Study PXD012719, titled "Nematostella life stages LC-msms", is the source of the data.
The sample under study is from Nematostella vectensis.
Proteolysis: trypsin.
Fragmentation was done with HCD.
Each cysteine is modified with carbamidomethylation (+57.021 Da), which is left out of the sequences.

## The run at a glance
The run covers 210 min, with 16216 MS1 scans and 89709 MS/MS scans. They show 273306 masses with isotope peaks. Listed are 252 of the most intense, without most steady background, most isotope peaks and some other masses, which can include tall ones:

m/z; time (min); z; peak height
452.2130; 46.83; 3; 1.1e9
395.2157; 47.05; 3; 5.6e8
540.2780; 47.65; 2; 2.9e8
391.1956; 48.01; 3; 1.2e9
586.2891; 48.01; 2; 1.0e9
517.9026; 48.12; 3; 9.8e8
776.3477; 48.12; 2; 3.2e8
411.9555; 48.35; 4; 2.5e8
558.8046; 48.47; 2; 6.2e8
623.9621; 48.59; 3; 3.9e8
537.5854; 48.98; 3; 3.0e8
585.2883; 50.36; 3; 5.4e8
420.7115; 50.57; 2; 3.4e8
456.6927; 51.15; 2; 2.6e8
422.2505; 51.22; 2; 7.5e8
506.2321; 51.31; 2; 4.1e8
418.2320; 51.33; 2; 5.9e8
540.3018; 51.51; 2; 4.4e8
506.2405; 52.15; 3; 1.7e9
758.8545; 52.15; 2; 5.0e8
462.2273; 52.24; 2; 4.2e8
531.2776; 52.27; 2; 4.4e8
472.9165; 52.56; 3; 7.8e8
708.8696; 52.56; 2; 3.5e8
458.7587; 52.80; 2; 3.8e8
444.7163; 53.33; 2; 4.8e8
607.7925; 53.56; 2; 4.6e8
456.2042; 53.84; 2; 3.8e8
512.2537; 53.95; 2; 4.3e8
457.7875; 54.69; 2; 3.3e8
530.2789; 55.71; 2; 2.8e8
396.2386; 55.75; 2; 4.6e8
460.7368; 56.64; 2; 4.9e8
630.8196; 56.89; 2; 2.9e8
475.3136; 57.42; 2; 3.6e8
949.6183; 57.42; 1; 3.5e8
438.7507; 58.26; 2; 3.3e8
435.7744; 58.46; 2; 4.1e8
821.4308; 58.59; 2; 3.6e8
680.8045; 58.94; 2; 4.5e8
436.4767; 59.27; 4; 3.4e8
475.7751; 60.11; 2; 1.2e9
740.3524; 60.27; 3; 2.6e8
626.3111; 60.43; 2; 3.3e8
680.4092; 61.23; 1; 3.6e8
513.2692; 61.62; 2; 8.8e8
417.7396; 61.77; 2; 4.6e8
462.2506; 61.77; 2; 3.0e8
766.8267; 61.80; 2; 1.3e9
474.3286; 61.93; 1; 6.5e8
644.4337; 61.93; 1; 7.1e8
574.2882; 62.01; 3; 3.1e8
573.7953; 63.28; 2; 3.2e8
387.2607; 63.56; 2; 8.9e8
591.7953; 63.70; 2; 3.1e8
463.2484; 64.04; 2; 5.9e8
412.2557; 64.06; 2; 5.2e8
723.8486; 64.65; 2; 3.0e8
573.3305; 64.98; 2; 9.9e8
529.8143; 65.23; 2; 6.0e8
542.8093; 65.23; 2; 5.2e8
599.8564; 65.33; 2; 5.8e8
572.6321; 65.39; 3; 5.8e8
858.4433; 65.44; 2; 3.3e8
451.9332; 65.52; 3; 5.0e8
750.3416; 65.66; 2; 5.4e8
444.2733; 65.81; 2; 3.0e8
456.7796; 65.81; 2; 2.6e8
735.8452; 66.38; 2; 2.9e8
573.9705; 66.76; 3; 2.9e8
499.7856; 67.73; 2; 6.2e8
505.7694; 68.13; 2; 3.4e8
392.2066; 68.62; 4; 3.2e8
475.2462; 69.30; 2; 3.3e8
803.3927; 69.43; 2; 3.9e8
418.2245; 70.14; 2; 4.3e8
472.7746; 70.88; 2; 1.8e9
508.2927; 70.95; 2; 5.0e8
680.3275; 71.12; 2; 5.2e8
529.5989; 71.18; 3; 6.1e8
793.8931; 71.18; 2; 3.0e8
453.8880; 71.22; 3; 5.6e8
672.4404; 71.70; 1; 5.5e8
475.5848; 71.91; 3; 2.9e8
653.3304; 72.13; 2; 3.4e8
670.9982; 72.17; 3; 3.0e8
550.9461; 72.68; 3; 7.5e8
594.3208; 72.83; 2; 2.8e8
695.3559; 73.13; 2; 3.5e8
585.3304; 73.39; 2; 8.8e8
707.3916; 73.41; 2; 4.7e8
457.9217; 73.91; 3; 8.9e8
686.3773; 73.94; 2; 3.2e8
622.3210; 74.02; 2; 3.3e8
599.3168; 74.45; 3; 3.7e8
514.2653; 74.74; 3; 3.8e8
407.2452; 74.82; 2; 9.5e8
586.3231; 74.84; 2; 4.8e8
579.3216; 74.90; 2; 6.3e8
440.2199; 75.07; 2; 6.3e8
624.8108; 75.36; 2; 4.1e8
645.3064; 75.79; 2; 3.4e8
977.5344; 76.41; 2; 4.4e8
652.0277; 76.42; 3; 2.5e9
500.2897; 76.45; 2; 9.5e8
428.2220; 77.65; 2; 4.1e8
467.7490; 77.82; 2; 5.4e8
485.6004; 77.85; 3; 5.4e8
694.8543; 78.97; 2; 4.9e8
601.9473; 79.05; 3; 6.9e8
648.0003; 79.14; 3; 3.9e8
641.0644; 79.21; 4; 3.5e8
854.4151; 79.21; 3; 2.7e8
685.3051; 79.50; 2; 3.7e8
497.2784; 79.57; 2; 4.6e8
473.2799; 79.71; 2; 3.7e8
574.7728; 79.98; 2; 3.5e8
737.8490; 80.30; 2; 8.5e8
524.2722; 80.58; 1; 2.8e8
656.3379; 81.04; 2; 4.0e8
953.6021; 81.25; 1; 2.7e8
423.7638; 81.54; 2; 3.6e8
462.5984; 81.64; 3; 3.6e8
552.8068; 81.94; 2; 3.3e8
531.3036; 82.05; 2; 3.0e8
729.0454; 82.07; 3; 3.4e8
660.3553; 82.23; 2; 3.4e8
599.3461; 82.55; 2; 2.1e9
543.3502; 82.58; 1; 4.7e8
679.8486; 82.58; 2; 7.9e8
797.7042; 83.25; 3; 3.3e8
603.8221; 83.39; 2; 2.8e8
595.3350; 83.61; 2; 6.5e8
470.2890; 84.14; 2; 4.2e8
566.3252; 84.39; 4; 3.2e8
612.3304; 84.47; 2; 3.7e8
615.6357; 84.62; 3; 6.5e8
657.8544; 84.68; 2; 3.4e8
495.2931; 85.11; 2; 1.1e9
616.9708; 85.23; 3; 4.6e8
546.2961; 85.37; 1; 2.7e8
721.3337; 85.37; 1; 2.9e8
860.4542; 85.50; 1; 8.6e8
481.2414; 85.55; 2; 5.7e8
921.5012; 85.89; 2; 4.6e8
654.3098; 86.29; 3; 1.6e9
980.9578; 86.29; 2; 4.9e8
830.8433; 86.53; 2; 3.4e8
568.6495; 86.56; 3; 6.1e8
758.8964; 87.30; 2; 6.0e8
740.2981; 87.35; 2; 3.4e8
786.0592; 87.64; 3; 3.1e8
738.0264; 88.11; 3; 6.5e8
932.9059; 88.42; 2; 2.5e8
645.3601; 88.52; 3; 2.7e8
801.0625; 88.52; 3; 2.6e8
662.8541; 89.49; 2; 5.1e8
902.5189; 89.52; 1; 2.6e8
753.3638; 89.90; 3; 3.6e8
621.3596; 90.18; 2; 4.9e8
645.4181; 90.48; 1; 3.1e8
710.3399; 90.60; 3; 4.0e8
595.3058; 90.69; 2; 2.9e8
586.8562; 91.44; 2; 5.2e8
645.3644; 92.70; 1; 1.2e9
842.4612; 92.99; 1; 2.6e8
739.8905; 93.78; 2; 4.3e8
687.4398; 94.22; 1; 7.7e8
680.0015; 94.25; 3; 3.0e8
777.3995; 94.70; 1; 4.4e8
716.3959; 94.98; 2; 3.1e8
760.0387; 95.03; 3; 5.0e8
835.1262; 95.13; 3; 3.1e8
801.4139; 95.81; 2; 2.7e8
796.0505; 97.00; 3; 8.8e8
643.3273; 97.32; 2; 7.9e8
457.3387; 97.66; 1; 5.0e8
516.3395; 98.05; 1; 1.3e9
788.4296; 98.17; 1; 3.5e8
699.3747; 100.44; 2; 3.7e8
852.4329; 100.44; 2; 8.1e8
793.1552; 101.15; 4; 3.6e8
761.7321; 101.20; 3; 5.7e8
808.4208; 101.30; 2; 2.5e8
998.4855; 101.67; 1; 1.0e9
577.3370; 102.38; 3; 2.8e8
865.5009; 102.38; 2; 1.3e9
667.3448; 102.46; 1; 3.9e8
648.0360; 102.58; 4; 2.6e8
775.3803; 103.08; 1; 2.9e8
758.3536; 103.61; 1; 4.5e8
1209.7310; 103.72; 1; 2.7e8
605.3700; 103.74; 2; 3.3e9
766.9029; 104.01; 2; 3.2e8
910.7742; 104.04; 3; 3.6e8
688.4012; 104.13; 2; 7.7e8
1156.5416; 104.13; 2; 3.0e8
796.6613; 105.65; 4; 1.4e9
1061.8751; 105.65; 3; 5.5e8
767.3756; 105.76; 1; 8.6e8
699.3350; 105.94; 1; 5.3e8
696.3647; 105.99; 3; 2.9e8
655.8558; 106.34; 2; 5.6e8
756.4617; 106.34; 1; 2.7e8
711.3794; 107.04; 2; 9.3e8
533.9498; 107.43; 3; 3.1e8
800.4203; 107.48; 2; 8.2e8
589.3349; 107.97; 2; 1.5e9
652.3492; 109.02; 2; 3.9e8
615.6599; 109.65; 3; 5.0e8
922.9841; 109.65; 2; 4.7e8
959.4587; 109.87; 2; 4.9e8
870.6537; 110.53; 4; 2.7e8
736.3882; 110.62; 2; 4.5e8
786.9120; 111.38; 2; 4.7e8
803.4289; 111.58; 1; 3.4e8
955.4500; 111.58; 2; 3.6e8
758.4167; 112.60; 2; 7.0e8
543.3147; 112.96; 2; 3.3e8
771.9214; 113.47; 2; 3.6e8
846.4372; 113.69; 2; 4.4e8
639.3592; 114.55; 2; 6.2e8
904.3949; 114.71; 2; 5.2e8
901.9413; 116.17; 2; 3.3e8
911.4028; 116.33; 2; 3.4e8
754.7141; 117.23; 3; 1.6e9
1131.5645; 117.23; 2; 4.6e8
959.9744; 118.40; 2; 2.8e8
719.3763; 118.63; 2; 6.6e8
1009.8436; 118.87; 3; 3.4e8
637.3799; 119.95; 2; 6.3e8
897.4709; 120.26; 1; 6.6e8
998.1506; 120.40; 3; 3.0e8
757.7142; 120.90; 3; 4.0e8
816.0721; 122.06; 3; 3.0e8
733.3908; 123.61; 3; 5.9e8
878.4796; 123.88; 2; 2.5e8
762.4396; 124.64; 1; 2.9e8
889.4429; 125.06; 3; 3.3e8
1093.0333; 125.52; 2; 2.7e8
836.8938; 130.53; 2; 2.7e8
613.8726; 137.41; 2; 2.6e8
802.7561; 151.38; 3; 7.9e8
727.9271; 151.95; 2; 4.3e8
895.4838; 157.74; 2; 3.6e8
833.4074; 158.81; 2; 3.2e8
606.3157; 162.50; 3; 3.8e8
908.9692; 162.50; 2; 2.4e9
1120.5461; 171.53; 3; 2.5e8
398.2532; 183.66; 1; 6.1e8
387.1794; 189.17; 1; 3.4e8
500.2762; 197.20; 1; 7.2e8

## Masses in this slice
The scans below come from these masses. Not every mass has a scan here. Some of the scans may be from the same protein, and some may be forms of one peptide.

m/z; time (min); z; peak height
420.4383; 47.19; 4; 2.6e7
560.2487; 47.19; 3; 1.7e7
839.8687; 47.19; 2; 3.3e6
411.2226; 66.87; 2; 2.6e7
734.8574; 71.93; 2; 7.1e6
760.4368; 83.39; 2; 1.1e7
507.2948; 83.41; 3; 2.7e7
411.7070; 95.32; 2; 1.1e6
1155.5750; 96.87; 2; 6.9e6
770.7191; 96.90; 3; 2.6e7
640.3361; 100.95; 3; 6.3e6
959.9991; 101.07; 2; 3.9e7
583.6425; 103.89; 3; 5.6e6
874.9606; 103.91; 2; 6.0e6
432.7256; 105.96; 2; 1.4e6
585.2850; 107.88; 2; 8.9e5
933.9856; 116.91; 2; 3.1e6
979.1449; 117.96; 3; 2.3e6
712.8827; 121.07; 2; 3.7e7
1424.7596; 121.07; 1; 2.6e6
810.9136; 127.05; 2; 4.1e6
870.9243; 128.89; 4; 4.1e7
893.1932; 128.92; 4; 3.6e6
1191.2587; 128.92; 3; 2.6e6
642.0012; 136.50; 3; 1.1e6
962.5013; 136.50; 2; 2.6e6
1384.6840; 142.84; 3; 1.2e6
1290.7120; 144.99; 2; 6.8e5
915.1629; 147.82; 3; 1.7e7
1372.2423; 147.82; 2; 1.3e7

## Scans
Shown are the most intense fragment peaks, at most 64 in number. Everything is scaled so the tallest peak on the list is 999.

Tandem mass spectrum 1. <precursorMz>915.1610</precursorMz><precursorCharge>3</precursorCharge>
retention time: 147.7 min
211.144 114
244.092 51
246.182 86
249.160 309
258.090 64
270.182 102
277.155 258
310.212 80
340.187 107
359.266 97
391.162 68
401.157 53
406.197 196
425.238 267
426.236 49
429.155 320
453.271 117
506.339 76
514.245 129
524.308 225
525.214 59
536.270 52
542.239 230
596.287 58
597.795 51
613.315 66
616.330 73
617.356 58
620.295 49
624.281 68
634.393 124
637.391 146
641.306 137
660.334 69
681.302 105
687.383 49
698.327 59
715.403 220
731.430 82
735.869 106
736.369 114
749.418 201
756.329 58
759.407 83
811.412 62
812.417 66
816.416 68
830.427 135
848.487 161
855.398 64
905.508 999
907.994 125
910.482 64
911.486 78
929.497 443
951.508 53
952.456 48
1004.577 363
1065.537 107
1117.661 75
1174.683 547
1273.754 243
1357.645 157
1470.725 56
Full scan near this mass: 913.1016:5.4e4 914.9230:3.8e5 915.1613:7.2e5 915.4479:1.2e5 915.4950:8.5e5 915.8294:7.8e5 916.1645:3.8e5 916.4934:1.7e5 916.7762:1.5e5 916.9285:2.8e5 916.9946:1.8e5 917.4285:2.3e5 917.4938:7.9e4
First choice: YIEPIVDVPCGNIVGLVGVDQFLVK, firm
From: Tr-type G domain-containing protein (NEMVEDRAFT_v1g162182, A7RSB9)
Ions assigned:
- int(PI), 211.144
- int(DQ), 244.092
- y2, 246.182
- a2, 249.160
- int(PC), 258.090
- int(IVG), 270.182
- b2, 277.155
- int(PIV), 310.212
- int(IEP), 340.187
- y3, 359.266
- int(DQF), 391.162
- b3, 406.197
- int(PIVD), 425.238
- int(PCGN), 429.155
- int(IEPI), 453.271
- y4, 506.339
- int(PIVDV), 524.308
- int(PCGNI), 542.239
- b5, 616.330
- y5, 634.393
- int(PCGNIV), 641.306
- b6, 715.403
- y6, 749.418
- b7-18, 812.417
- b7, 830.427
- y7, 848.487
- y8, 905.508
- y17^2, 907.994
- b8-18, 911.486
- b8, 929.497
- y9, 1004.577
- y10, 1117.661
- y11, 1174.683
- y12, 1273.754
- b12, 1357.645
- b13, 1470.725

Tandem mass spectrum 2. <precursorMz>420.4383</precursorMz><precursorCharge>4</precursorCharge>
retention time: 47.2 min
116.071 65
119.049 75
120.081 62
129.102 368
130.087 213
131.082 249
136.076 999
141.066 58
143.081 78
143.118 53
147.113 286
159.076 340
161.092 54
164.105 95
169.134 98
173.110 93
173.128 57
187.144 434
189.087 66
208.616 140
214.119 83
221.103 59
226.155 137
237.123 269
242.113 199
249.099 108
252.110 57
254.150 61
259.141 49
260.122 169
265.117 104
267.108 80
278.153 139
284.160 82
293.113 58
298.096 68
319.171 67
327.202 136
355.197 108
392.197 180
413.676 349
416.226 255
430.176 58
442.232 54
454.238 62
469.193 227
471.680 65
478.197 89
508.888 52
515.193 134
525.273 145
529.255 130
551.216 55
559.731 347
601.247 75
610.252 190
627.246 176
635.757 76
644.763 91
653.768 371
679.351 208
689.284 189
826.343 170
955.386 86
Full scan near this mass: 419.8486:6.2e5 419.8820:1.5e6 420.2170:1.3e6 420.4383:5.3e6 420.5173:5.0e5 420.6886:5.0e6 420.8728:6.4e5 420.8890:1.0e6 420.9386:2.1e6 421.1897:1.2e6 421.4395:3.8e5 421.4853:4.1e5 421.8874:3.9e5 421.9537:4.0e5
First choice: TGTISTYEHCHNMK, firm
From: Tr-type G domain-containing protein (NEMVEDRAFT_v1g162182, A7RSB9)
Ions assigned:
- y1-18, 129.102
- y1-17, 130.087
- a2, 131.082
- imm. Y, 136.076
- b2-18, 141.066
- y1, 147.113
- b2, 159.076
- int(ST-28), 161.092
- int(ST), 189.087
- int(TY-28), 237.123
- b3-18, 242.113
- int(EH-18), 249.099
- int(HN), 252.110
- b3, 260.122
- int(TY), 265.117
- int(EH), 267.108
- y2, 278.153
- int(YE), 293.113
- int(HC), 298.096
- b4-18, 355.197
- y3, 392.197
- y6^2, 413.676
- b5-18, 442.232
- y7-18^2, 469.193
- y7^2, 478.197
- y4, 529.255
- y8-17^2, 551.216
- y8^2, 559.731
- y9-18^2, 601.247
- y9^2, 610.252
- y10-18^2, 644.763
- y10^2, 653.768
- y5, 689.284
- y6, 826.343
- y7, 955.386

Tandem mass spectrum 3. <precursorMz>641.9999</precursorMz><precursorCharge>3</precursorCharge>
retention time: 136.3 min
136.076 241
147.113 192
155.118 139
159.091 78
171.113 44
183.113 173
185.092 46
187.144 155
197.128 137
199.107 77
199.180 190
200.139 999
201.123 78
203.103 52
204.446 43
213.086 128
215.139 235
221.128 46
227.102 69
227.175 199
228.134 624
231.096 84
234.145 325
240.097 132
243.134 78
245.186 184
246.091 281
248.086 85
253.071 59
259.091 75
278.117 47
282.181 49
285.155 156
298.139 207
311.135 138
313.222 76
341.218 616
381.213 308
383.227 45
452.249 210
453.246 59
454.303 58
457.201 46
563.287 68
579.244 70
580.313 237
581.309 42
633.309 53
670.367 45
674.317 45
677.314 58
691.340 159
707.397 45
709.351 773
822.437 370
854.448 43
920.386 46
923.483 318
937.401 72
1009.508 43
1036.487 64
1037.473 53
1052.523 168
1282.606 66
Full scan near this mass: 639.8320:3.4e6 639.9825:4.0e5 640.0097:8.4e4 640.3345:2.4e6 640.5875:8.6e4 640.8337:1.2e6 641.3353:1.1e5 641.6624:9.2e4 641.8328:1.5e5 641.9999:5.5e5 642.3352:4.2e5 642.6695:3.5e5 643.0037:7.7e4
First choice: NLLLSTTEETIEQAFSK, firm
From: RNA-binding protein 46 (NEMVEDRAFT_v1g200257, A7RPQ1)
Ions assigned:
- y1, 147.113
- int(LS-18), 183.113
- int(TT-18), 185.092
- int(TI-28), 187.144
- int(TI-18), 197.128
- int(LL-28), 199.180
- a2, 200.139
- int(LS), 201.123
- int(TT), 203.103
- int(TE-18), 213.086
- int(TI), 215.139
- int(LL), 227.175
- b2, 228.134
- int(TE), 231.096
- y2, 234.145
- int(IE), 243.134
- int(EE), 259.091
- a3, 313.222
- b3, 341.218
- y3, 381.213
- y4, 452.249
- b4, 454.303
- y5-17, 563.287
- y5, 580.313
- y6-18, 691.340
- y6, 709.351
- y7, 822.437
- y8, 923.483
- y9, 1052.523
- y11, 1282.606

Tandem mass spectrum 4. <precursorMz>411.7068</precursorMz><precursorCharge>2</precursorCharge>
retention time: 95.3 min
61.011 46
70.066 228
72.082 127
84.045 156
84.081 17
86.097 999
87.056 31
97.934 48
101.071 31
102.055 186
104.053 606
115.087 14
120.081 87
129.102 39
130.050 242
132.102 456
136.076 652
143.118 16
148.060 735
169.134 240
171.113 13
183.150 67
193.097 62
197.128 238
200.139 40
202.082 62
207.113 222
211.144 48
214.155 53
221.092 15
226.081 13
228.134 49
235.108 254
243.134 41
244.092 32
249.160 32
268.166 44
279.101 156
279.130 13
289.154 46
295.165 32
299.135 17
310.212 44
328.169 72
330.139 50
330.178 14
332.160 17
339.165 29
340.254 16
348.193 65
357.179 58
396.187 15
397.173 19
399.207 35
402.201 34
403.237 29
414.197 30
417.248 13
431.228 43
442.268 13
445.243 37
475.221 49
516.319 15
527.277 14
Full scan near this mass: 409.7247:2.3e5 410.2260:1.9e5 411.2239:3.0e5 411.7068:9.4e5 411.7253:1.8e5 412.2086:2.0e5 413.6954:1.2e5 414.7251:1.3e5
First choice: AYLPVME, good
From: Tr-type G domain-containing protein (NEMVEDRAFT_v1g162182, A7RSB9)
Ions assigned:
- imm. P, 70.066
- imm. V, 72.082
- imm. E-18, 84.045
- imm. L/I, 86.097
- imm. E, 102.055
- imm. M, 104.053
- y1-18, 130.050
- imm. Y, 136.076
- y1, 148.060
- int(PV-28), 169.134
- int(LP-28), 183.150
- int(PV), 197.128
- a2, 207.113
- int(LP), 211.144
- b2, 235.108
- y2, 279.101
- int(LPV), 310.212
- int(PVM), 328.169
- b3-18, 330.178
- b3, 348.193
- a4, 417.248
- b4, 445.243
- y4, 475.221

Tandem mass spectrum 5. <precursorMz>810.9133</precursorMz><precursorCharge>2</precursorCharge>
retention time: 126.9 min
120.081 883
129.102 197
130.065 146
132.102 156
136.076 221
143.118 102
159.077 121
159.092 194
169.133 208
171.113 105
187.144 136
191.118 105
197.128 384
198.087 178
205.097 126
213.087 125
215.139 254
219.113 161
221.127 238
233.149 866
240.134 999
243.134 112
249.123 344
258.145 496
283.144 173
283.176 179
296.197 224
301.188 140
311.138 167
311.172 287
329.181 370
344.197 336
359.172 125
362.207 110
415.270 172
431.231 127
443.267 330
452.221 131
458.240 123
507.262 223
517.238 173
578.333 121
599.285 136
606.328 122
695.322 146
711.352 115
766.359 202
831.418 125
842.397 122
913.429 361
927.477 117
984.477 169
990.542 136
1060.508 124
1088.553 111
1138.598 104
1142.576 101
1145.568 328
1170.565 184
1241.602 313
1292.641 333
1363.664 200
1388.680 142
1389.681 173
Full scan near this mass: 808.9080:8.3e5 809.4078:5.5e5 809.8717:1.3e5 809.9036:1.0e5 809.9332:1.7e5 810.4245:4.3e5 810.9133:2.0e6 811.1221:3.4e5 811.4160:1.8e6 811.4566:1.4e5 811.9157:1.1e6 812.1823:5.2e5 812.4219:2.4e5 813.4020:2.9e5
First choice: GTVAFGSGLHGWAFTL, firm
From: Tr-type G domain-containing protein (NEMVEDRAFT_v1g162182, A7RSB9)
Ions assigned:
- imm. F, 120.081
- y1, 132.102
- int(VA-28), 143.118
- b2, 159.077
- imm. W, 159.092
- int(VA), 171.113
- int(AF-28), 191.118
- int(FG), 205.097
- y2-18, 215.139
- int(AF), 219.113
- int(FT-28), 221.127
- y2, 233.149
- b3-18, 240.134
- int(FT), 249.123
- b3, 258.145
- a4, 301.188
- b4-18, 311.172
- b4, 329.181
- y3-18, 362.207
- b5-18, 458.240
- y7, 831.418
- b10, 927.477
- b11, 984.477
- y10, 1088.553
- a12, 1142.576
- y11, 1145.568
- b12, 1170.565
- b13, 1241.602
- y12, 1292.641
- y13, 1363.664
- b14, 1388.680
- b14 M+1, 1389.681

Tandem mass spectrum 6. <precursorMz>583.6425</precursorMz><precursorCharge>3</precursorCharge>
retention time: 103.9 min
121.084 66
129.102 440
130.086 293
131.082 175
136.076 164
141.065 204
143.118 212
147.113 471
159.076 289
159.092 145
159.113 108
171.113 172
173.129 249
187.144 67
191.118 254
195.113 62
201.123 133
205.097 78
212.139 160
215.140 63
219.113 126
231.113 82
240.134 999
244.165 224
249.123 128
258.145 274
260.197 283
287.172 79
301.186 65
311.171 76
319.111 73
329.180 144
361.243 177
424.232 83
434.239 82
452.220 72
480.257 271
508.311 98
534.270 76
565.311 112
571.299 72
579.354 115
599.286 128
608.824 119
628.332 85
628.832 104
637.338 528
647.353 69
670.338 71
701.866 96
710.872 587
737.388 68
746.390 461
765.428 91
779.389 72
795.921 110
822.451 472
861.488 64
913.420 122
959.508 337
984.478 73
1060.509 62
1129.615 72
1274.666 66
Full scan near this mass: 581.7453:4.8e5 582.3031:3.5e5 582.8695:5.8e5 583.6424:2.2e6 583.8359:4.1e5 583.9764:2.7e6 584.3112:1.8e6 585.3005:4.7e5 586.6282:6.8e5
Against scan 5, the neutral mass is about 128.09 Da heavier. The peaks in common include scan 5's b2, b3 and b4. Moved by the same mass: scan 5's y1 to 260.197 (y2 here), y2 to 361.243 (y3 here), y7 to 959.508 (y8 here).
First choice: GTVAFGSGLHGWAFTLK, firm
From: Tr-type G domain-containing protein (NEMVEDRAFT_v1g162182, A7RSB9)
Ions assigned:
- y1-18, 129.102
- y1-17, 130.086
- a2, 131.082
- b2-18, 141.065
- int(VA-28), 143.118
- y1, 147.113
- b2, 159.076
- imm. W, 159.092
- int(VA), 171.113
- int(TV-28), 173.129
- int(TL-28), 187.144
- int(AF-28), 191.118
- int(TV), 201.123
- int(FG), 205.097
- int(TL), 215.140
- int(AF), 219.113
- int(FT-18), 231.113
- b3-18, 240.134
- int(FT), 249.123
- b3, 258.145
- y2, 260.197
- a4, 301.186
- b4-18, 311.171
- b4, 329.180
- y3, 361.243
- y8^2, 480.257
- y4, 508.311
- y10^2, 565.311
- y5, 579.354
- y11^2, 608.824
- y12-18^2, 628.332
- y12-18^2 M+1, 628.832
- y12^2, 637.338
- y13-18^2, 701.866
- y13^2, 710.872
- y14-18^2, 737.388
- y14^2, 746.390
- y6, 765.428
- y15^2, 795.921
- y7, 822.451
- y8, 959.508
- y10, 1129.615

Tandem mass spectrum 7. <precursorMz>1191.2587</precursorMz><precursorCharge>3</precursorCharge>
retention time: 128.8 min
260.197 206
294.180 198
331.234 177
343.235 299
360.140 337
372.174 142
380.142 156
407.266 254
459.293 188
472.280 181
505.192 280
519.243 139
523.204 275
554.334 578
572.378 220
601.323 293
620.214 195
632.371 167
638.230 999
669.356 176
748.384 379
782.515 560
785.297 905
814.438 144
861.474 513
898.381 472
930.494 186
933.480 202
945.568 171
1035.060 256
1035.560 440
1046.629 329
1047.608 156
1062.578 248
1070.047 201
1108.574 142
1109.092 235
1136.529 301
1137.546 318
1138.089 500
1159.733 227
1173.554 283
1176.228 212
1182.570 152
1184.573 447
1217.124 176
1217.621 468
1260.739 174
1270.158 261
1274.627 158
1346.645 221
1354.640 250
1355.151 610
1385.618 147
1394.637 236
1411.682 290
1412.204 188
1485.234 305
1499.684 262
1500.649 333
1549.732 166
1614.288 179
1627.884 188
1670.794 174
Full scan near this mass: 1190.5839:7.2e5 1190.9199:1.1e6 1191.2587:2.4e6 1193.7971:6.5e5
First choice: TKIEEFICDGCFPLTMGGDHTITYPILQAIK isolated at M+3, firm
From: Agmatinase (NEMVEDRAFT_v1g211198, A7SEW0)
Ions assigned:
- y2, 260.197
- y3, 331.234
- b3, 343.235
- y4, 459.293
- b4, 472.280
- int(IEEF), 519.243
- y5, 572.378
- b5, 601.323
- b6, 748.384
- y7, 782.515
- b7, 861.474
- y8, 945.568
- y19^2, 1035.060
- y19^2 M+1, 1035.560
- y9, 1046.629
- b9, 1136.529
- p-17^3, 1184.573
- y22^2, 1217.124
- y22^2 M+1, 1217.621
- y23^2, 1274.627
- y24^2, 1354.640
- y24^2 M+1, 1355.151
- b24-17^2, 1385.618
- b12, 1500.649

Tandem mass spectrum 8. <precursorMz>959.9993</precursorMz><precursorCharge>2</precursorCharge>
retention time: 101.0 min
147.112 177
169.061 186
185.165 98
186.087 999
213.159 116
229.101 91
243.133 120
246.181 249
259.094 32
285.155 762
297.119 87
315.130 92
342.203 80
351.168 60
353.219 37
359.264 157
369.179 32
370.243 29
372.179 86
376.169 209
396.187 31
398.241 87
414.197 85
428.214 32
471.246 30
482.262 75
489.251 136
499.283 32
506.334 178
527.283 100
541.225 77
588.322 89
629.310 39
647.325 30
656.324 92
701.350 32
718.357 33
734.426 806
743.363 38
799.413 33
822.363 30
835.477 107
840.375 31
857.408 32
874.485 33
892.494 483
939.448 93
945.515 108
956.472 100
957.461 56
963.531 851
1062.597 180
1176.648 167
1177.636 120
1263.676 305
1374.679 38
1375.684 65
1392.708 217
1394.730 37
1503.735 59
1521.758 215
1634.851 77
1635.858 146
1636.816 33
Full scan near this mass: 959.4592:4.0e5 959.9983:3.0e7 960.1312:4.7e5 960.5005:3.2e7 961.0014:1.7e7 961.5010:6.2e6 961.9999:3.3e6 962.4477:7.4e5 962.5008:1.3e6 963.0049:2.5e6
First choice: GQVLEESNVAGTPMFIVK, firm
From: Tr-type G domain-containing protein (NEMVEDRAFT_v1g162182, A7RSB9)
Ions assigned:
- y1, 147.112
- b2-17, 169.061
- int(VL-28), 185.165
- b2, 186.087
- int(VL), 213.159
- int(PM), 229.101
- int(LE), 243.133
- y2, 246.181
- int(EE), 259.094
- b3, 285.155
- int(VLE), 342.203
- y3, 359.264
- a4, 370.243
- int(LEE), 372.179
- int(PMF), 376.169
- b4, 398.241
- int(VLEE), 471.246
- y9^2, 482.262
- int(PMFI), 489.251
- a5, 499.283
- y4, 506.334
- b5, 527.283
- int(PMFIV), 588.322
- b6, 656.324
- y6, 734.426
- b7, 743.363
- y7, 835.477
- b8-17, 840.375
- b8, 857.408
- y8-18, 874.485
- y8, 892.494
- b9-17, 939.448
- y9-18, 945.515
- b9, 956.472
- y9, 963.531
- y10, 1062.597
- y11, 1176.648
- y12, 1263.676
- y13-17, 1375.684
- y13, 1392.708
- y14-18, 1503.735
- y14, 1521.758
- y15, 1634.851
- y15 M+1, 1635.858

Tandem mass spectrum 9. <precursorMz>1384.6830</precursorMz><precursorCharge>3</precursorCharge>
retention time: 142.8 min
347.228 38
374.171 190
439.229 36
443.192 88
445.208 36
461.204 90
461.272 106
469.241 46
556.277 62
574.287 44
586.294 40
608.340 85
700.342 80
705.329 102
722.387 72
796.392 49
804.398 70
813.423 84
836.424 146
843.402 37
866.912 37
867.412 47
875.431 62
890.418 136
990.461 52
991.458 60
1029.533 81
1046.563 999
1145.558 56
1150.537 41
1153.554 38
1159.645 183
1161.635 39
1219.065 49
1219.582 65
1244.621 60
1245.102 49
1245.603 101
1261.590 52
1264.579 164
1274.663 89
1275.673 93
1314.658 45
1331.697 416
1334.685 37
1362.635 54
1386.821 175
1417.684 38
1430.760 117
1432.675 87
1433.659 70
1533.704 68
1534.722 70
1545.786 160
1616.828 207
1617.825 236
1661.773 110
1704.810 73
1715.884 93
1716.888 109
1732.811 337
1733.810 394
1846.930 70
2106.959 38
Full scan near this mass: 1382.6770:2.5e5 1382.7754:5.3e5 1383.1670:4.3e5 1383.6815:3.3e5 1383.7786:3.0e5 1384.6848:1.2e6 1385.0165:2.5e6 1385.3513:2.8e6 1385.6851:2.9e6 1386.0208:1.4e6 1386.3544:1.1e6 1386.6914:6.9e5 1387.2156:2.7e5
First choice: WESSMLRPYNPATGAAPFESLMVADVGDIPINNFNISK, firm
From: Agmatinase (NEMVEDRAFT_v1g211198, A7SEW0)
Ions assigned:
- y3, 347.228
- int(PFE), 374.171
- int(PINN), 439.229
- int(APFE), 445.208
- int(PFES), 461.204
- y4, 461.272
- int(PATGAA), 469.241
- int(PFESL), 574.287
- int(PINNF), 586.294
- y5, 608.340
- int(PINNFN), 700.342
- int(PFESLM), 705.329
- y6, 722.387
- y7, 836.424
- b16^2, 866.912
- b16^2 M+1, 867.412
- b7, 890.418
- y9-17, 1029.533
- y9, 1046.563
- b9, 1150.537
- b21^2, 1153.554
- y10, 1159.645
- b22^2, 1219.065
- b10, 1264.579
- y11, 1274.663
- y11 M+1, 1275.673
- y12-17, 1314.658
- y12, 1331.697
- y13, 1430.760
- b12, 1432.675
- b13, 1533.704
- y14, 1545.786
- y15, 1616.828
- y15 M+1, 1617.825
- b15, 1661.773
- a16, 1704.810
- y16, 1715.884
- y16 M+1, 1716.888
- b16, 1732.811
- b16 M+1, 1733.810
- y17, 1846.930

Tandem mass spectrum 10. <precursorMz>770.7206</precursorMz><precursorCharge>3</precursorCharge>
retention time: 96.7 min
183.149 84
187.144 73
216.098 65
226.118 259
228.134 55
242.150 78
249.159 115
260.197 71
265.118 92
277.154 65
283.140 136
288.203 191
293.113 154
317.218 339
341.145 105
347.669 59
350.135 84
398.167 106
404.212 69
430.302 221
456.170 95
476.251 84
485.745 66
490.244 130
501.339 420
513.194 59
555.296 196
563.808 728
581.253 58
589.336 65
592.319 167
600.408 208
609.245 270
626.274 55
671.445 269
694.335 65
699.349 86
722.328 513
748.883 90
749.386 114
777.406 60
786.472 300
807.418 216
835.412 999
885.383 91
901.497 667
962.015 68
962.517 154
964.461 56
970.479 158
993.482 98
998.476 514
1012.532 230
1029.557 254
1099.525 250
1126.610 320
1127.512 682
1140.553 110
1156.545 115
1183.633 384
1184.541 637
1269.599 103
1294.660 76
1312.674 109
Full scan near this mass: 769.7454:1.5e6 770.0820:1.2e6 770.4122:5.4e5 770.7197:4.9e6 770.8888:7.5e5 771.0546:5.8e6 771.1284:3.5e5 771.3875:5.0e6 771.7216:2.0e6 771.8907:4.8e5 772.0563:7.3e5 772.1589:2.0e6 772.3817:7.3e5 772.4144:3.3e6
First choice: YRCELLYEGPQDDAVALGIK, firm
From: Tr-type G domain-containing protein (NEMVEDRAFT_v1g162182, A7RSB9)
Ions assigned:
- int(PQ), 226.118
- int(AVA), 242.150
- int(LY-28), 249.159
- y2, 260.197
- int(YE-28), 265.118
- int(LY), 277.154
- int(GPQ), 283.140
- int(YE), 293.113
- y3, 317.218
- int(PQD), 341.145
- int(YEG), 350.135
- int(GPQD), 398.167
- y4, 430.302
- int(PQDD), 456.170
- y5, 501.339
- y11-17^2, 555.296
- y11^2, 563.808
- a4, 581.253
- y12^2, 592.319
- y6, 600.408
- b4, 609.245
- int(PQDDAV), 626.274
- y7, 671.445
- a5, 694.335
- b5, 722.328
- y8, 786.472
- a6, 807.418
- b6, 835.412
- y9, 901.497
- a7, 970.479
- b7, 998.476
- y10-17, 1012.532
- y10, 1029.557
- a8, 1099.525
- y11, 1126.610
- b8, 1127.512
- a9, 1156.545
- y12, 1183.633
- b9, 1184.541
- y13-18, 1294.660
- y13, 1312.674

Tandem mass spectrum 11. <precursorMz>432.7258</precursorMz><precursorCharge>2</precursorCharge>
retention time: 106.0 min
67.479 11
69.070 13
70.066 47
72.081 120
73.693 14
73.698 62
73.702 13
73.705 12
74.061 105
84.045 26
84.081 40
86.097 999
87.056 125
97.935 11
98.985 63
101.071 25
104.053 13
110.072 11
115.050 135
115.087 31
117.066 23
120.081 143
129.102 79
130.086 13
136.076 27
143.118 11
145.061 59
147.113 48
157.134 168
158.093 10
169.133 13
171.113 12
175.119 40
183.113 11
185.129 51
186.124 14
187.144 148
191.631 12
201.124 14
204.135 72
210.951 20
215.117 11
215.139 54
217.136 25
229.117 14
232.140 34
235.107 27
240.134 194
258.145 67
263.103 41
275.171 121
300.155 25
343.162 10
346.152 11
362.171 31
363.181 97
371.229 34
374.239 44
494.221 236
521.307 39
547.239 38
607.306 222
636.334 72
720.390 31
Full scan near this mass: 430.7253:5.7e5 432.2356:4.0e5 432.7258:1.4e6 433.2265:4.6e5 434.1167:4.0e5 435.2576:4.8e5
First choice: (carb)-TILMMGR, good
From: Tr-type G domain-containing protein (NEMVEDRAFT_v1g162182, A7RSB9)
Ions assigned:
- imm. T, 74.061
- imm. L/I, 86.097
- imm. M, 104.053
- a1, 117.066
- b1, 145.061
- y1-17, 158.093
- y1, 175.119
- y2, 232.140
- b2-18, 240.134
- b2, 258.145
- y3-17, 346.152
- y3, 363.181
- b3, 371.229
- y4, 494.221
- y5, 607.306
- y6, 720.390

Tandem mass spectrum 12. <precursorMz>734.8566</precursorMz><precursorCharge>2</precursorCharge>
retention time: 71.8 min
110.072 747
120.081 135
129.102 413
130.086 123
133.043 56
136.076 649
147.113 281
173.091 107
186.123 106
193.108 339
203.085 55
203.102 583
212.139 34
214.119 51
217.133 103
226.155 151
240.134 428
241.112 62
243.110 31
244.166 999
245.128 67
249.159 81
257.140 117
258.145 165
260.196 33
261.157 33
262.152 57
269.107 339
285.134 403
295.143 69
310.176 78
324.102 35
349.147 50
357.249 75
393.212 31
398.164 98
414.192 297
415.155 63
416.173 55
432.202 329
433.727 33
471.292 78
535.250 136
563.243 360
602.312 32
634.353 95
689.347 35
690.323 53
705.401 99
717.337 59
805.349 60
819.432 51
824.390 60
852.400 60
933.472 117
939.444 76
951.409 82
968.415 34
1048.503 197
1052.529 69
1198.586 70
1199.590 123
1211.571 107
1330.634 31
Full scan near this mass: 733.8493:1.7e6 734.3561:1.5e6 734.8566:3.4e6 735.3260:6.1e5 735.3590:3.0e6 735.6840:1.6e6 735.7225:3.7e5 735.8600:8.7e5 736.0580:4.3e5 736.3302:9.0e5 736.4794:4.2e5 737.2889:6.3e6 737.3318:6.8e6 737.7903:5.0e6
First choice: GSLYDNNAYNIPK, firm
From: Agmatinase (NEMVEDRAFT_v1g211198, A7SEW0)
Ions assigned:
- y1-18, 129.102
- y1-17, 130.086
- imm. Y, 136.076
- y1, 147.113
- y2-18, 226.155
- b3-18, 240.134
- y2, 244.166
- b3, 258.145
- int(NAY), 349.147
- y3, 357.249
- int(DNNA), 415.155
- y4, 471.292
- y5, 634.353
- y6, 705.401
- y7, 819.432
- y8, 933.472
- y9, 1048.503
- y10, 1211.571

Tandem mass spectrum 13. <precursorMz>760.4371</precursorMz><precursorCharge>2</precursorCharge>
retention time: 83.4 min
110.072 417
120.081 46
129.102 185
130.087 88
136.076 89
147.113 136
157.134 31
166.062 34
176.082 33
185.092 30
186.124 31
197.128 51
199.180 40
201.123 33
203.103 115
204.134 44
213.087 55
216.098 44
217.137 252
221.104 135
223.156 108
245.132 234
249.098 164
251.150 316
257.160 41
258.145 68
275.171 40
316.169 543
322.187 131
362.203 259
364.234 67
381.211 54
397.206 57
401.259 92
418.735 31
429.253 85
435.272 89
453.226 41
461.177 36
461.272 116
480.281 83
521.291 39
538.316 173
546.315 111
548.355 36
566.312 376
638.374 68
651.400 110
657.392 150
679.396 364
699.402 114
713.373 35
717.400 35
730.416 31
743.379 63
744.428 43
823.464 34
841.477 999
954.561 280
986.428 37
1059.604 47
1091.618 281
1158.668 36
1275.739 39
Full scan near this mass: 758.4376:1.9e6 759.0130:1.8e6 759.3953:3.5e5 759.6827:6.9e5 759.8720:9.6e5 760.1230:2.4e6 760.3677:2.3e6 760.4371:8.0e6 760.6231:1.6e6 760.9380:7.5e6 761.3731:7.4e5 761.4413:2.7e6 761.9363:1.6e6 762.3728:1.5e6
First choice: MIAIHLPSPVVSQK, firm
From: Tr-type G domain-containing protein (NEMVEDRAFT_v1g162182, A7RSB9)
Ions assigned:
- imm. H, 110.072
- y1-18, 129.102
- y1-17, 130.087
- y1, 147.113
- int(PS), 185.092
- int(PV), 197.128
- int(SQ), 216.098
- a2, 217.137
- int(IH-28), 223.156
- b2, 245.132
- int(IH), 251.150
- y2-18, 257.160
- y2-17, 258.145
- y2, 275.171
- b3, 316.169
- int(AIH), 322.187
- y3, 362.203
- int(IHL), 364.234
- int(PSPV), 381.211
- a4, 401.259
- b4, 429.253
- int(IAIH), 435.272
- y4, 461.272
- int(PSPVV), 480.281
- a5, 538.316
- y10^2, 546.315
- b5, 566.312
- y12^2, 638.374
- a6, 651.400
- y6, 657.392
- b6, 679.396
- y7, 744.428
- y8-18, 823.464
- y8, 841.477
- y9, 954.561
- b10, 1059.604
- y10, 1091.618
- b11, 1158.668
- y12, 1275.739

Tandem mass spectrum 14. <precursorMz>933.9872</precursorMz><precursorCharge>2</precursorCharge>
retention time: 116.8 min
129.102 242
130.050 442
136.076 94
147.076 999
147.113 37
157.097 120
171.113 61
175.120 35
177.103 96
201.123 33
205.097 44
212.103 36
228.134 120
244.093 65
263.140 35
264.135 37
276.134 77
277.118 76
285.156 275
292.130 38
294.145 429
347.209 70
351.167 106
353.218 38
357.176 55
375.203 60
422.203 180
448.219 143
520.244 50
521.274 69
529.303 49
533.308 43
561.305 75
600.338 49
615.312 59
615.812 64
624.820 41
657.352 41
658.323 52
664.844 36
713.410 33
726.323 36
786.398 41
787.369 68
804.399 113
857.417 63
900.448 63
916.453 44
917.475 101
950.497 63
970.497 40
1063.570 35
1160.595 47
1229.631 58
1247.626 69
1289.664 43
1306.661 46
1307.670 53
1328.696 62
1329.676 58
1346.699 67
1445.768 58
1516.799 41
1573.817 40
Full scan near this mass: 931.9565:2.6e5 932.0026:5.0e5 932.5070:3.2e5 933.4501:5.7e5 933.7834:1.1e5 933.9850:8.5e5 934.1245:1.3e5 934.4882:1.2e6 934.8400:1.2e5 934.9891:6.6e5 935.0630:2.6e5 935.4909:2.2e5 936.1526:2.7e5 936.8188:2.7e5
First choice: GVQYLNEIKDSVVAGFQ, firm
From: Tr-type G domain-containing protein (NEMVEDRAFT_v1g162182, A7RSB9)
Ions assigned:
- a2, 129.102
- y1-17, 130.050
- imm. Y, 136.076
- y1, 147.076
- b2, 157.097
- int(VA), 171.113
- int(GF-28), 177.103
- int(GF), 205.097
- int(VQ), 228.134
- int(NE), 244.093
- int(QY-28), 264.135
- y2-18, 276.134
- y2-17, 277.118
- b3, 285.156
- int(QY), 292.130
- y2, 294.145
- y3, 351.167
- int(LNE), 357.176
- int(VAGF), 375.203
- y4, 422.203
- b4, 448.219
- int(YLNE), 520.244
- y5, 521.274
- a5, 533.308
- b5, 561.305
- b11-18^2, 615.312
- b11-17^2, 615.812
- b6-17, 658.323
- b12-18^2, 664.844
- b7-17, 787.369
- b7, 804.399
- b8-17, 900.448
- b8, 917.475
- y9, 950.497
- y10, 1063.570
- b10, 1160.595
- b11-18, 1229.631
- b11, 1247.626
- y12, 1306.661
- y12 M+1, 1307.670
- b12-18, 1328.696
- b12-17, 1329.676
- b12, 1346.699
- b13, 1445.768
- b14, 1516.799
- b15, 1573.817

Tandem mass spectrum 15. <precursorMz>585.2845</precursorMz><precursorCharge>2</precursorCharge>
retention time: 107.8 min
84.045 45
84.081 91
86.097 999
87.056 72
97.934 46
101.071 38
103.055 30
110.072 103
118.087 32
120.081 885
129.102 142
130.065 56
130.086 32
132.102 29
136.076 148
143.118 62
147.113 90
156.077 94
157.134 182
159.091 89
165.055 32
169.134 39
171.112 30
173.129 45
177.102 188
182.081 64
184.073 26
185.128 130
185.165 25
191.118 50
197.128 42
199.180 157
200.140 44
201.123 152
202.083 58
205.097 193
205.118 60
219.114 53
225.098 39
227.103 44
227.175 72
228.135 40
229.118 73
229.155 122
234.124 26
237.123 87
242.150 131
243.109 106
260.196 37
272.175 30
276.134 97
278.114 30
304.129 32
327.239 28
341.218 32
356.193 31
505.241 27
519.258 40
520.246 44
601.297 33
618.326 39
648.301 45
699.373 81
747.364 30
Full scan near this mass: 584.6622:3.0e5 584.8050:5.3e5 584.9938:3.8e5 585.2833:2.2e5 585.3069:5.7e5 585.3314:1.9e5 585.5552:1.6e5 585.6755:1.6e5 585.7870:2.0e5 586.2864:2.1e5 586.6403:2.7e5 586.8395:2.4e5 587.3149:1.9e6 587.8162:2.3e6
First choice: GFAFVEYISH, good
From: RNA-binding protein 46 (NEMVEDRAFT_v1g200257, A7RPQ1)
Ions assigned:
- imm. E-18, 84.045
- imm. L/I, 86.097
- imm. H, 110.072
- imm. F, 120.081
- imm. Y, 136.076
- y1, 156.077
- int(IS-28), 173.129
- a2, 177.102
- int(FA-28), 191.118
- int(IS), 201.123
- b2, 205.097
- int(FA), 219.114
- y2-18, 225.098
- int(VE), 229.118
- y2, 243.109
- b3, 276.134
- y3, 356.193
- y4, 519.258
- y5, 648.301
- y6, 747.364

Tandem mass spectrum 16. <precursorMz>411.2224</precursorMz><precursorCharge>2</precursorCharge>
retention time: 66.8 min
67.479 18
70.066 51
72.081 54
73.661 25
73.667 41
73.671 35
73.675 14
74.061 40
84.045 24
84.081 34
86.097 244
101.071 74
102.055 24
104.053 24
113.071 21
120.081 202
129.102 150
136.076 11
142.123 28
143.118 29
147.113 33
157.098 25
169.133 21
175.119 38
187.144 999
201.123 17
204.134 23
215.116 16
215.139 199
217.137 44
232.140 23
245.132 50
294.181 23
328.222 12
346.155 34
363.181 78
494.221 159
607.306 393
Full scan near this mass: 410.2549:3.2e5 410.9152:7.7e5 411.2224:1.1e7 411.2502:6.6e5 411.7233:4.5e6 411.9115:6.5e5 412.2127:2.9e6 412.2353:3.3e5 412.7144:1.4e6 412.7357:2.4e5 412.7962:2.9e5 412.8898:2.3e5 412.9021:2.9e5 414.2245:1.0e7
Against scan 11, this peptide measures about 43.01 Da lighter. The peaks in common include that scan's y1, y2, y3, y4 and y5. Shifted by that mass: that scan's b2 to 215.139, b3 to 328.222.
First choice: TILMMGR, firm
From: Tr-type G domain-containing protein (NEMVEDRAFT_v1g162182, A7RSB9)
Ions assigned:
- a1, 74.061
- imm. L/I, 86.097
- imm. M, 104.053
- y1, 175.119
- a2, 187.144
- y2-17, 215.116
- b2, 215.139
- int(LM-28), 217.137
- y2, 232.140
- int(LM), 245.132
- b3, 328.222
- y3-17, 346.155
- y3, 363.181
- y4, 494.221
- y5, 607.306

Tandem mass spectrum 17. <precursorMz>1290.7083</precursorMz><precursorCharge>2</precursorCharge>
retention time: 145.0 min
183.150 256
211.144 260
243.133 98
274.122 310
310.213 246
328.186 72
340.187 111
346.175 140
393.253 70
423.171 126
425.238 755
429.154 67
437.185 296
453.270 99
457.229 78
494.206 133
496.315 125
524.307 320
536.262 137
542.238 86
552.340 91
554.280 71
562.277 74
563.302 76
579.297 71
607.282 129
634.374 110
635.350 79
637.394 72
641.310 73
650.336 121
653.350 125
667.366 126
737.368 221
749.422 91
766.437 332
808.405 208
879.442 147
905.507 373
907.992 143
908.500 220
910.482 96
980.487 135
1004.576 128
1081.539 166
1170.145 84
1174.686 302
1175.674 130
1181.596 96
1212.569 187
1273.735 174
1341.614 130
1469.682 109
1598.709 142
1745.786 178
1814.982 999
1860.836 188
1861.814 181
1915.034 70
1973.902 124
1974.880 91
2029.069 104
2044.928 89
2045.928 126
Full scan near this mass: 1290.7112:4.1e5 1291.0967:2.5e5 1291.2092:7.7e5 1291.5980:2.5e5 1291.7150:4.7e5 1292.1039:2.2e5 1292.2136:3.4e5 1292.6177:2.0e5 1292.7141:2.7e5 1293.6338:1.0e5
Relative to scan 1, the neutral mass is about 163.06 Da lighter. Recurring here: that scan's y6, y8, y9, y11, y12 and y17^2. Moved by the same mass: scan 1's b3 to 243.133 (b2 here), b5 to 453.270 (b4 here), b6 to 552.340 (b5 here), b7 to 667.366 (b6 here), b8 to 766.437 (b7 here).
First choice: IEPIVDVPCGNIVGLVGVDQFLVK, good
From: Tr-type G domain-containing protein (NEMVEDRAFT_v1g162182, A7RSB9)
Ions assigned:
- b2, 243.133
- int(PIV), 310.213
- int(IVD), 328.186
- b3, 340.187
- int(PIVD), 425.238
- int(PCGN), 429.154
- b4, 453.270
- int(PIVDV), 524.307
- int(PCGNI), 542.238
- b5, 552.340
- int(PCGNIV), 641.310
- b6, 667.366
- y6, 749.422
- b7, 766.437
- y8, 905.507
- y17^2, 907.992
- y17^2 M+1, 908.500
- y9, 1004.576
- y11, 1174.686
- y12, 1273.735
- y17, 1814.982
- y19, 2029.069

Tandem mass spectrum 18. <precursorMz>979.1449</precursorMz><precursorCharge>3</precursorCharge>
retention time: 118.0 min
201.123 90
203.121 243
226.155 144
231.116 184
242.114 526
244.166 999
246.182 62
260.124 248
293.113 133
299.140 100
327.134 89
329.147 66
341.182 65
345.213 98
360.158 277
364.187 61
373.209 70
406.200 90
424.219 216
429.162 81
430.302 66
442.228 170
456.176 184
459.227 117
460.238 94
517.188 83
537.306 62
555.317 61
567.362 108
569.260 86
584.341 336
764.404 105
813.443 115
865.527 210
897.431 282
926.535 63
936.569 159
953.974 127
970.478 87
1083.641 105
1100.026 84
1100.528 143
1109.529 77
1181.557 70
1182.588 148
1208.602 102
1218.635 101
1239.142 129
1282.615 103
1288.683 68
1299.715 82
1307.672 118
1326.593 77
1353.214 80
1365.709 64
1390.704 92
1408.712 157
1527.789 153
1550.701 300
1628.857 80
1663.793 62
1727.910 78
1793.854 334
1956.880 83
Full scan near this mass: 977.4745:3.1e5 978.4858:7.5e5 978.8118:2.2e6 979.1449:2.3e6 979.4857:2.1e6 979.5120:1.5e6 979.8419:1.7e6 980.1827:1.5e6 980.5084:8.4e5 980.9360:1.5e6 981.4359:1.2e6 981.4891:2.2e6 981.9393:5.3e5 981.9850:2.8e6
First choice: STAISLYYELPESDFEYITQPKDPK isolated at M+1, firm
From: Tr-type G domain-containing protein (NEMVEDRAFT_v1g162182, A7RSB9)
Ions assigned:
- int(IS), 201.123
- y2-18, 226.155
- b3-18, 242.114
- y2, 244.166
- b3, 260.124
- int(YE), 293.113
- int(YY-28), 299.140
- int(YY), 327.134
- y3-18, 341.182
- a4, 345.213
- int(SLY), 364.187
- b4, 373.209
- int(PESD), 429.162
- b5-18, 442.228
- int(YYE), 456.176
- b5, 460.238
- b6-18, 555.317
- int(LYYE), 569.260
- y5, 584.341
- y7, 813.443
- y15^2, 897.431
- y8, 926.535
- y16^2, 953.974
- y18^2, 1100.026
- y18^2 M+1, 1100.528
- y19^2, 1181.557
- y10, 1218.635
- y11, 1365.709
- y15, 1793.854

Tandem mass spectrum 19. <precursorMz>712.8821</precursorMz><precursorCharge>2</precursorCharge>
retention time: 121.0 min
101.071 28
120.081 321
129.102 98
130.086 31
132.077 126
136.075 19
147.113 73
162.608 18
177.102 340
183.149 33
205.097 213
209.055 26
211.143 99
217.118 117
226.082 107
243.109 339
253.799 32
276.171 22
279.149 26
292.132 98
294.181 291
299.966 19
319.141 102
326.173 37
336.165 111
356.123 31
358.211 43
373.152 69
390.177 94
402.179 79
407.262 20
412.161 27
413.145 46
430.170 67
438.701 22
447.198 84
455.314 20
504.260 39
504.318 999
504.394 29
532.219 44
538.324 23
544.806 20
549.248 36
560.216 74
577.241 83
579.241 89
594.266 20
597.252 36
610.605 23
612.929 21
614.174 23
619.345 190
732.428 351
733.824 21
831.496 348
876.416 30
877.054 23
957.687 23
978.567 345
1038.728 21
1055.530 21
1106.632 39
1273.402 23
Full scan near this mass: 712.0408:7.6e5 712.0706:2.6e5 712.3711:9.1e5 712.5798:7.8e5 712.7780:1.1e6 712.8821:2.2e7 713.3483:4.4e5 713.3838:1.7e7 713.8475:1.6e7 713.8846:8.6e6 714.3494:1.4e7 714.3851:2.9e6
First choice: GFNQFVLDPIFK, firm
From: Tr-type G domain-containing protein (NEMVEDRAFT_v1g162182, A7RSB9)
Ions assigned:
- imm. Q, 101.071
- imm. F, 120.081
- y1-18, 129.102
- y1-17, 130.086
- y1, 147.113
- a2, 177.102
- int(PI-28), 183.149
- b2, 205.097
- int(PI), 211.143
- int(NQ), 243.109
- y2-18, 276.171
- y2, 294.181
- b3, 319.141
- int(LDP), 326.173
- int(PIF), 358.211
- int(FNQ), 390.177
- y3, 407.262
- b4-17, 430.170
- b4, 447.198
- y4, 504.318
- y9-18^2, 544.806
- b5-17, 577.241
- b5, 594.266
- y5, 619.345
- y6, 732.428
- y7, 831.496
- y8, 978.567
- y9, 1106.632

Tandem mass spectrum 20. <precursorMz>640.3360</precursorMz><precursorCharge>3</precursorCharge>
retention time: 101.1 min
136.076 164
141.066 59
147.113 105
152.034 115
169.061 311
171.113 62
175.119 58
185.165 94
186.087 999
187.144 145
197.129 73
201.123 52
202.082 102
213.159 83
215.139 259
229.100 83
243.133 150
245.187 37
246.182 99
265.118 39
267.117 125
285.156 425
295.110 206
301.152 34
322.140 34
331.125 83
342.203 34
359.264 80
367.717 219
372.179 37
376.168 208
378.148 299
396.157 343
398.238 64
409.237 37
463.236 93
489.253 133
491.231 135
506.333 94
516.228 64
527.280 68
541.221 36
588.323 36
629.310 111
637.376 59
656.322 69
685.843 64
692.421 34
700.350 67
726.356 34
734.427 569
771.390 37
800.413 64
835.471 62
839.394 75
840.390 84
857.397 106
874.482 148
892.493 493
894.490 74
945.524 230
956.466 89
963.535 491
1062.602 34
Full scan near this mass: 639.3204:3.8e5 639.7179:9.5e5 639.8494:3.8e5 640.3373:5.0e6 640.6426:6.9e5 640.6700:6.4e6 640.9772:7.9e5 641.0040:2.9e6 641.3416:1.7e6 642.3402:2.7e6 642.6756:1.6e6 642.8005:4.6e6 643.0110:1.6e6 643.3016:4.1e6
The same neutral mass as scan 8, in a different charge state and at about the same time. Recurring here: scan 8's y2, y3, y4, y6, y7, y8, y9 and y10.
First choice: GQVLEESNVAGTPMFIVK, firm
From: Tr-type G domain-containing protein (NEMVEDRAFT_v1g162182, A7RSB9)
Ions assigned:
- y1, 147.113
- b2-17, 169.061
- int(VA), 171.113
- int(VL-28), 185.165
- b2, 186.087
- int(SN), 202.082
- int(VL), 213.159
- int(LE-28), 215.139
- int(PM), 229.100
- int(LE), 243.133
- y2, 246.182
- b3, 285.156
- int(SNV), 301.152
- int(ESN), 331.125
- int(VLE), 342.203
- y3, 359.264
- y6^2, 367.717
- int(LEE), 372.179
- int(PMF), 376.168
- b4, 398.238
- y7-18^2, 409.237
- int(PMFI), 489.253
- y4, 506.333
- b5, 527.280
- int(PMFIV), 588.323
- y5, 637.376
- b6, 656.322
- y6, 734.427
- y7, 835.471
- b8-18, 839.394
- b8, 857.397
- y8-18, 874.482
- y8, 892.493
- y9-18, 945.524
- b9, 956.466
- y9, 963.535
- y10, 1062.602

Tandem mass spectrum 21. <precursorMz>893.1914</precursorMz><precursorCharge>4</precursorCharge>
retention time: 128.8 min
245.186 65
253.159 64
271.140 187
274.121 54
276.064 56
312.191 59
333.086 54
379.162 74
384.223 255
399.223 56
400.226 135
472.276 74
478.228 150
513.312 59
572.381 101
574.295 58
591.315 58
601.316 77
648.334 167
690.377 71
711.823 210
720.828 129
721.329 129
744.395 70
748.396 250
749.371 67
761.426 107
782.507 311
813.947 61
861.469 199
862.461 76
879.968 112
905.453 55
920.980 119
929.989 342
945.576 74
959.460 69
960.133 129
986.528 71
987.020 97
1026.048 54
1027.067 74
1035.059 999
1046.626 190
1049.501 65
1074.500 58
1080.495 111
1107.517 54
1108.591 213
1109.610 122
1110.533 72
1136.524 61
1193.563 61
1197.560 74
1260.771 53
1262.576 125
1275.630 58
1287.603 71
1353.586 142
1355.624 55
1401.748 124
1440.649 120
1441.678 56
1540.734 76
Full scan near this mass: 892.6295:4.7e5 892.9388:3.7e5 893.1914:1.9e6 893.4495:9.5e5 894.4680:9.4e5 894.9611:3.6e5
First choice: TKIEEFICDGCFPLTMGGDHTITYPILQAIK isolated at M+1, firm
From: Agmatinase (NEMVEDRAFT_v1g211198, A7SEW0)
Ions assigned:
- int(IC), 274.121
- int(CD), 276.064
- int(PLT), 312.191
- int(CDG), 333.086
- b4, 472.276
- y5, 572.381
- b5, 601.316
- y19^3, 690.377
- b6, 748.396
- y7, 782.507
- y15^2, 813.947
- b7, 861.469
- y17-18^2, 920.980
- y17^2, 929.989
- y8, 945.576
- y18^2, 986.528
- y19-18^2, 1026.048
- y19^2, 1035.059
- y9, 1046.626
- y20^2, 1108.591
- b9, 1136.524
- b10, 1193.563
- y11, 1260.771
- b11, 1353.586
- y27-17^2, 1540.734

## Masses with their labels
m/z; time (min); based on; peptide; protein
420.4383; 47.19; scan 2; TGTISTYEHCHNMK; Tr-type G domain-containing protein (A7RSB9)
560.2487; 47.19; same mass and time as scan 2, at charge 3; TGTISTYEHCHNMK; Tr-type G domain-containing protein (A7RSB9)
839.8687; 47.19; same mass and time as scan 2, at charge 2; TGTISTYEHCHNMK; Tr-type G domain-containing protein (A7RSB9)
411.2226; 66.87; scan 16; TILMMGR; Tr-type G domain-containing protein (A7RSB9)
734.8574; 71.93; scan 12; GSLYDNNAYNIPK; Agmatinase (A7SEW0)
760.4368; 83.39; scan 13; MIAIHLPSPVVSQK; Tr-type G domain-containing protein (A7RSB9)
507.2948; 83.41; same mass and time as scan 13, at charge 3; MIAIHLPSPVVSQK; Tr-type G domain-containing protein (A7RSB9)
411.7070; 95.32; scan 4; AYLPVME; Tr-type G domain-containing protein (A7RSB9)
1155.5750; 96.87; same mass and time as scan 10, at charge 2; YRCELLYEGPQDDAVALGIK; Tr-type G domain-containing protein (A7RSB9)
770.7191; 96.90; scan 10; YRCELLYEGPQDDAVALGIK; Tr-type G domain-containing protein (A7RSB9)
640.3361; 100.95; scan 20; GQVLEESNVAGTPMFIVK; Tr-type G domain-containing protein (A7RSB9)
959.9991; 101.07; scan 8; GQVLEESNVAGTPMFIVK; Tr-type G domain-containing protein (A7RSB9)
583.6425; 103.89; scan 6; GTVAFGSGLHGWAFTLK; Tr-type G domain-containing protein (A7RSB9)
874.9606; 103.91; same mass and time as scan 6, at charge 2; GTVAFGSGLHGWAFTLK; Tr-type G domain-containing protein (A7RSB9)
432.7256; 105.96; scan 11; (carb)-TILMMGR; Tr-type G domain-containing protein (A7RSB9)
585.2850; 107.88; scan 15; GFAFVEYISH; RNA-binding protein 46 (A7RPQ1)
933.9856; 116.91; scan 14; GVQYLNEIKDSVVAGFQ; Tr-type G domain-containing protein (A7RSB9)
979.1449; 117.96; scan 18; STAISLYYELPESDFEYITQPKDPK isolated at M+1; Tr-type G domain-containing protein (A7RSB9)
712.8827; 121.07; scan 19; GFNQFVLDPIFK; Tr-type G domain-containing protein (A7RSB9)
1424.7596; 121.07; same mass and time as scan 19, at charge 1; GFNQFVLDPIFK; Tr-type G domain-containing protein (A7RSB9)
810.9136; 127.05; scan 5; GTVAFGSGLHGWAFTL; Tr-type G domain-containing protein (A7RSB9)
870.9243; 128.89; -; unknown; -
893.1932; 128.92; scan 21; TKIEEFICDGCFPLTMGGDHTITYPILQAIK isolated at M+1; Agmatinase (A7SEW0)
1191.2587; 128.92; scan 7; TKIEEFICDGCFPLTMGGDHTITYPILQAIK isolated at M+3; Agmatinase (A7SEW0)
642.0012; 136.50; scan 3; NLLLSTTEETIEQAFSK; RNA-binding protein 46 (A7RPQ1)
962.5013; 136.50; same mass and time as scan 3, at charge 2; NLLLSTTEETIEQAFSK; RNA-binding protein 46 (A7RPQ1)
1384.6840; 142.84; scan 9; WESSMLRPYNPATGAAPFESLMVADVGDIPINNFNISK; Agmatinase (A7SEW0)
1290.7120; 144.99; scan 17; IEPIVDVPCGNIVGLVGVDQFLVK; Tr-type G domain-containing protein (A7RSB9)
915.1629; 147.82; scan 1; YIEPIVDVPCGNIVGLVGVDQFLVK; Tr-type G domain-containing protein (A7RSB9)
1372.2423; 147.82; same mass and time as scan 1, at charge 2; YIEPIVDVPCGNIVGLVGVDQFLVK; Tr-type G domain-containing protein (A7RSB9)

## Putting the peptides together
- Scans 1, 2, 4, 5, 6, 8, 10, 11, 13, 14, 16, 17, 18, 19 and 20: 13 peptides of Tr-type G domain-containing protein (NEMVEDRAFT_v1g162182, A7RSB9). These scans cover residues 60-84, 199-215, 260-271, 325-358, 422-467, 641-657 and 741-765 of its 831 residues.
- Scans 3 and 15: 2 peptides of RNA-binding protein 46 (NEMVEDRAFT_v1g200257, A7RPQ1). These scans cover residues 181-190 and 238-254 of its 411 residues.
- Scans 7, 9, 12 and 21: 3 peptides of Agmatinase (NEMVEDRAFT_v1g211198, A7SEW0). These scans cover residues 50-87, 94-124 and 177-189 of its 305 residues.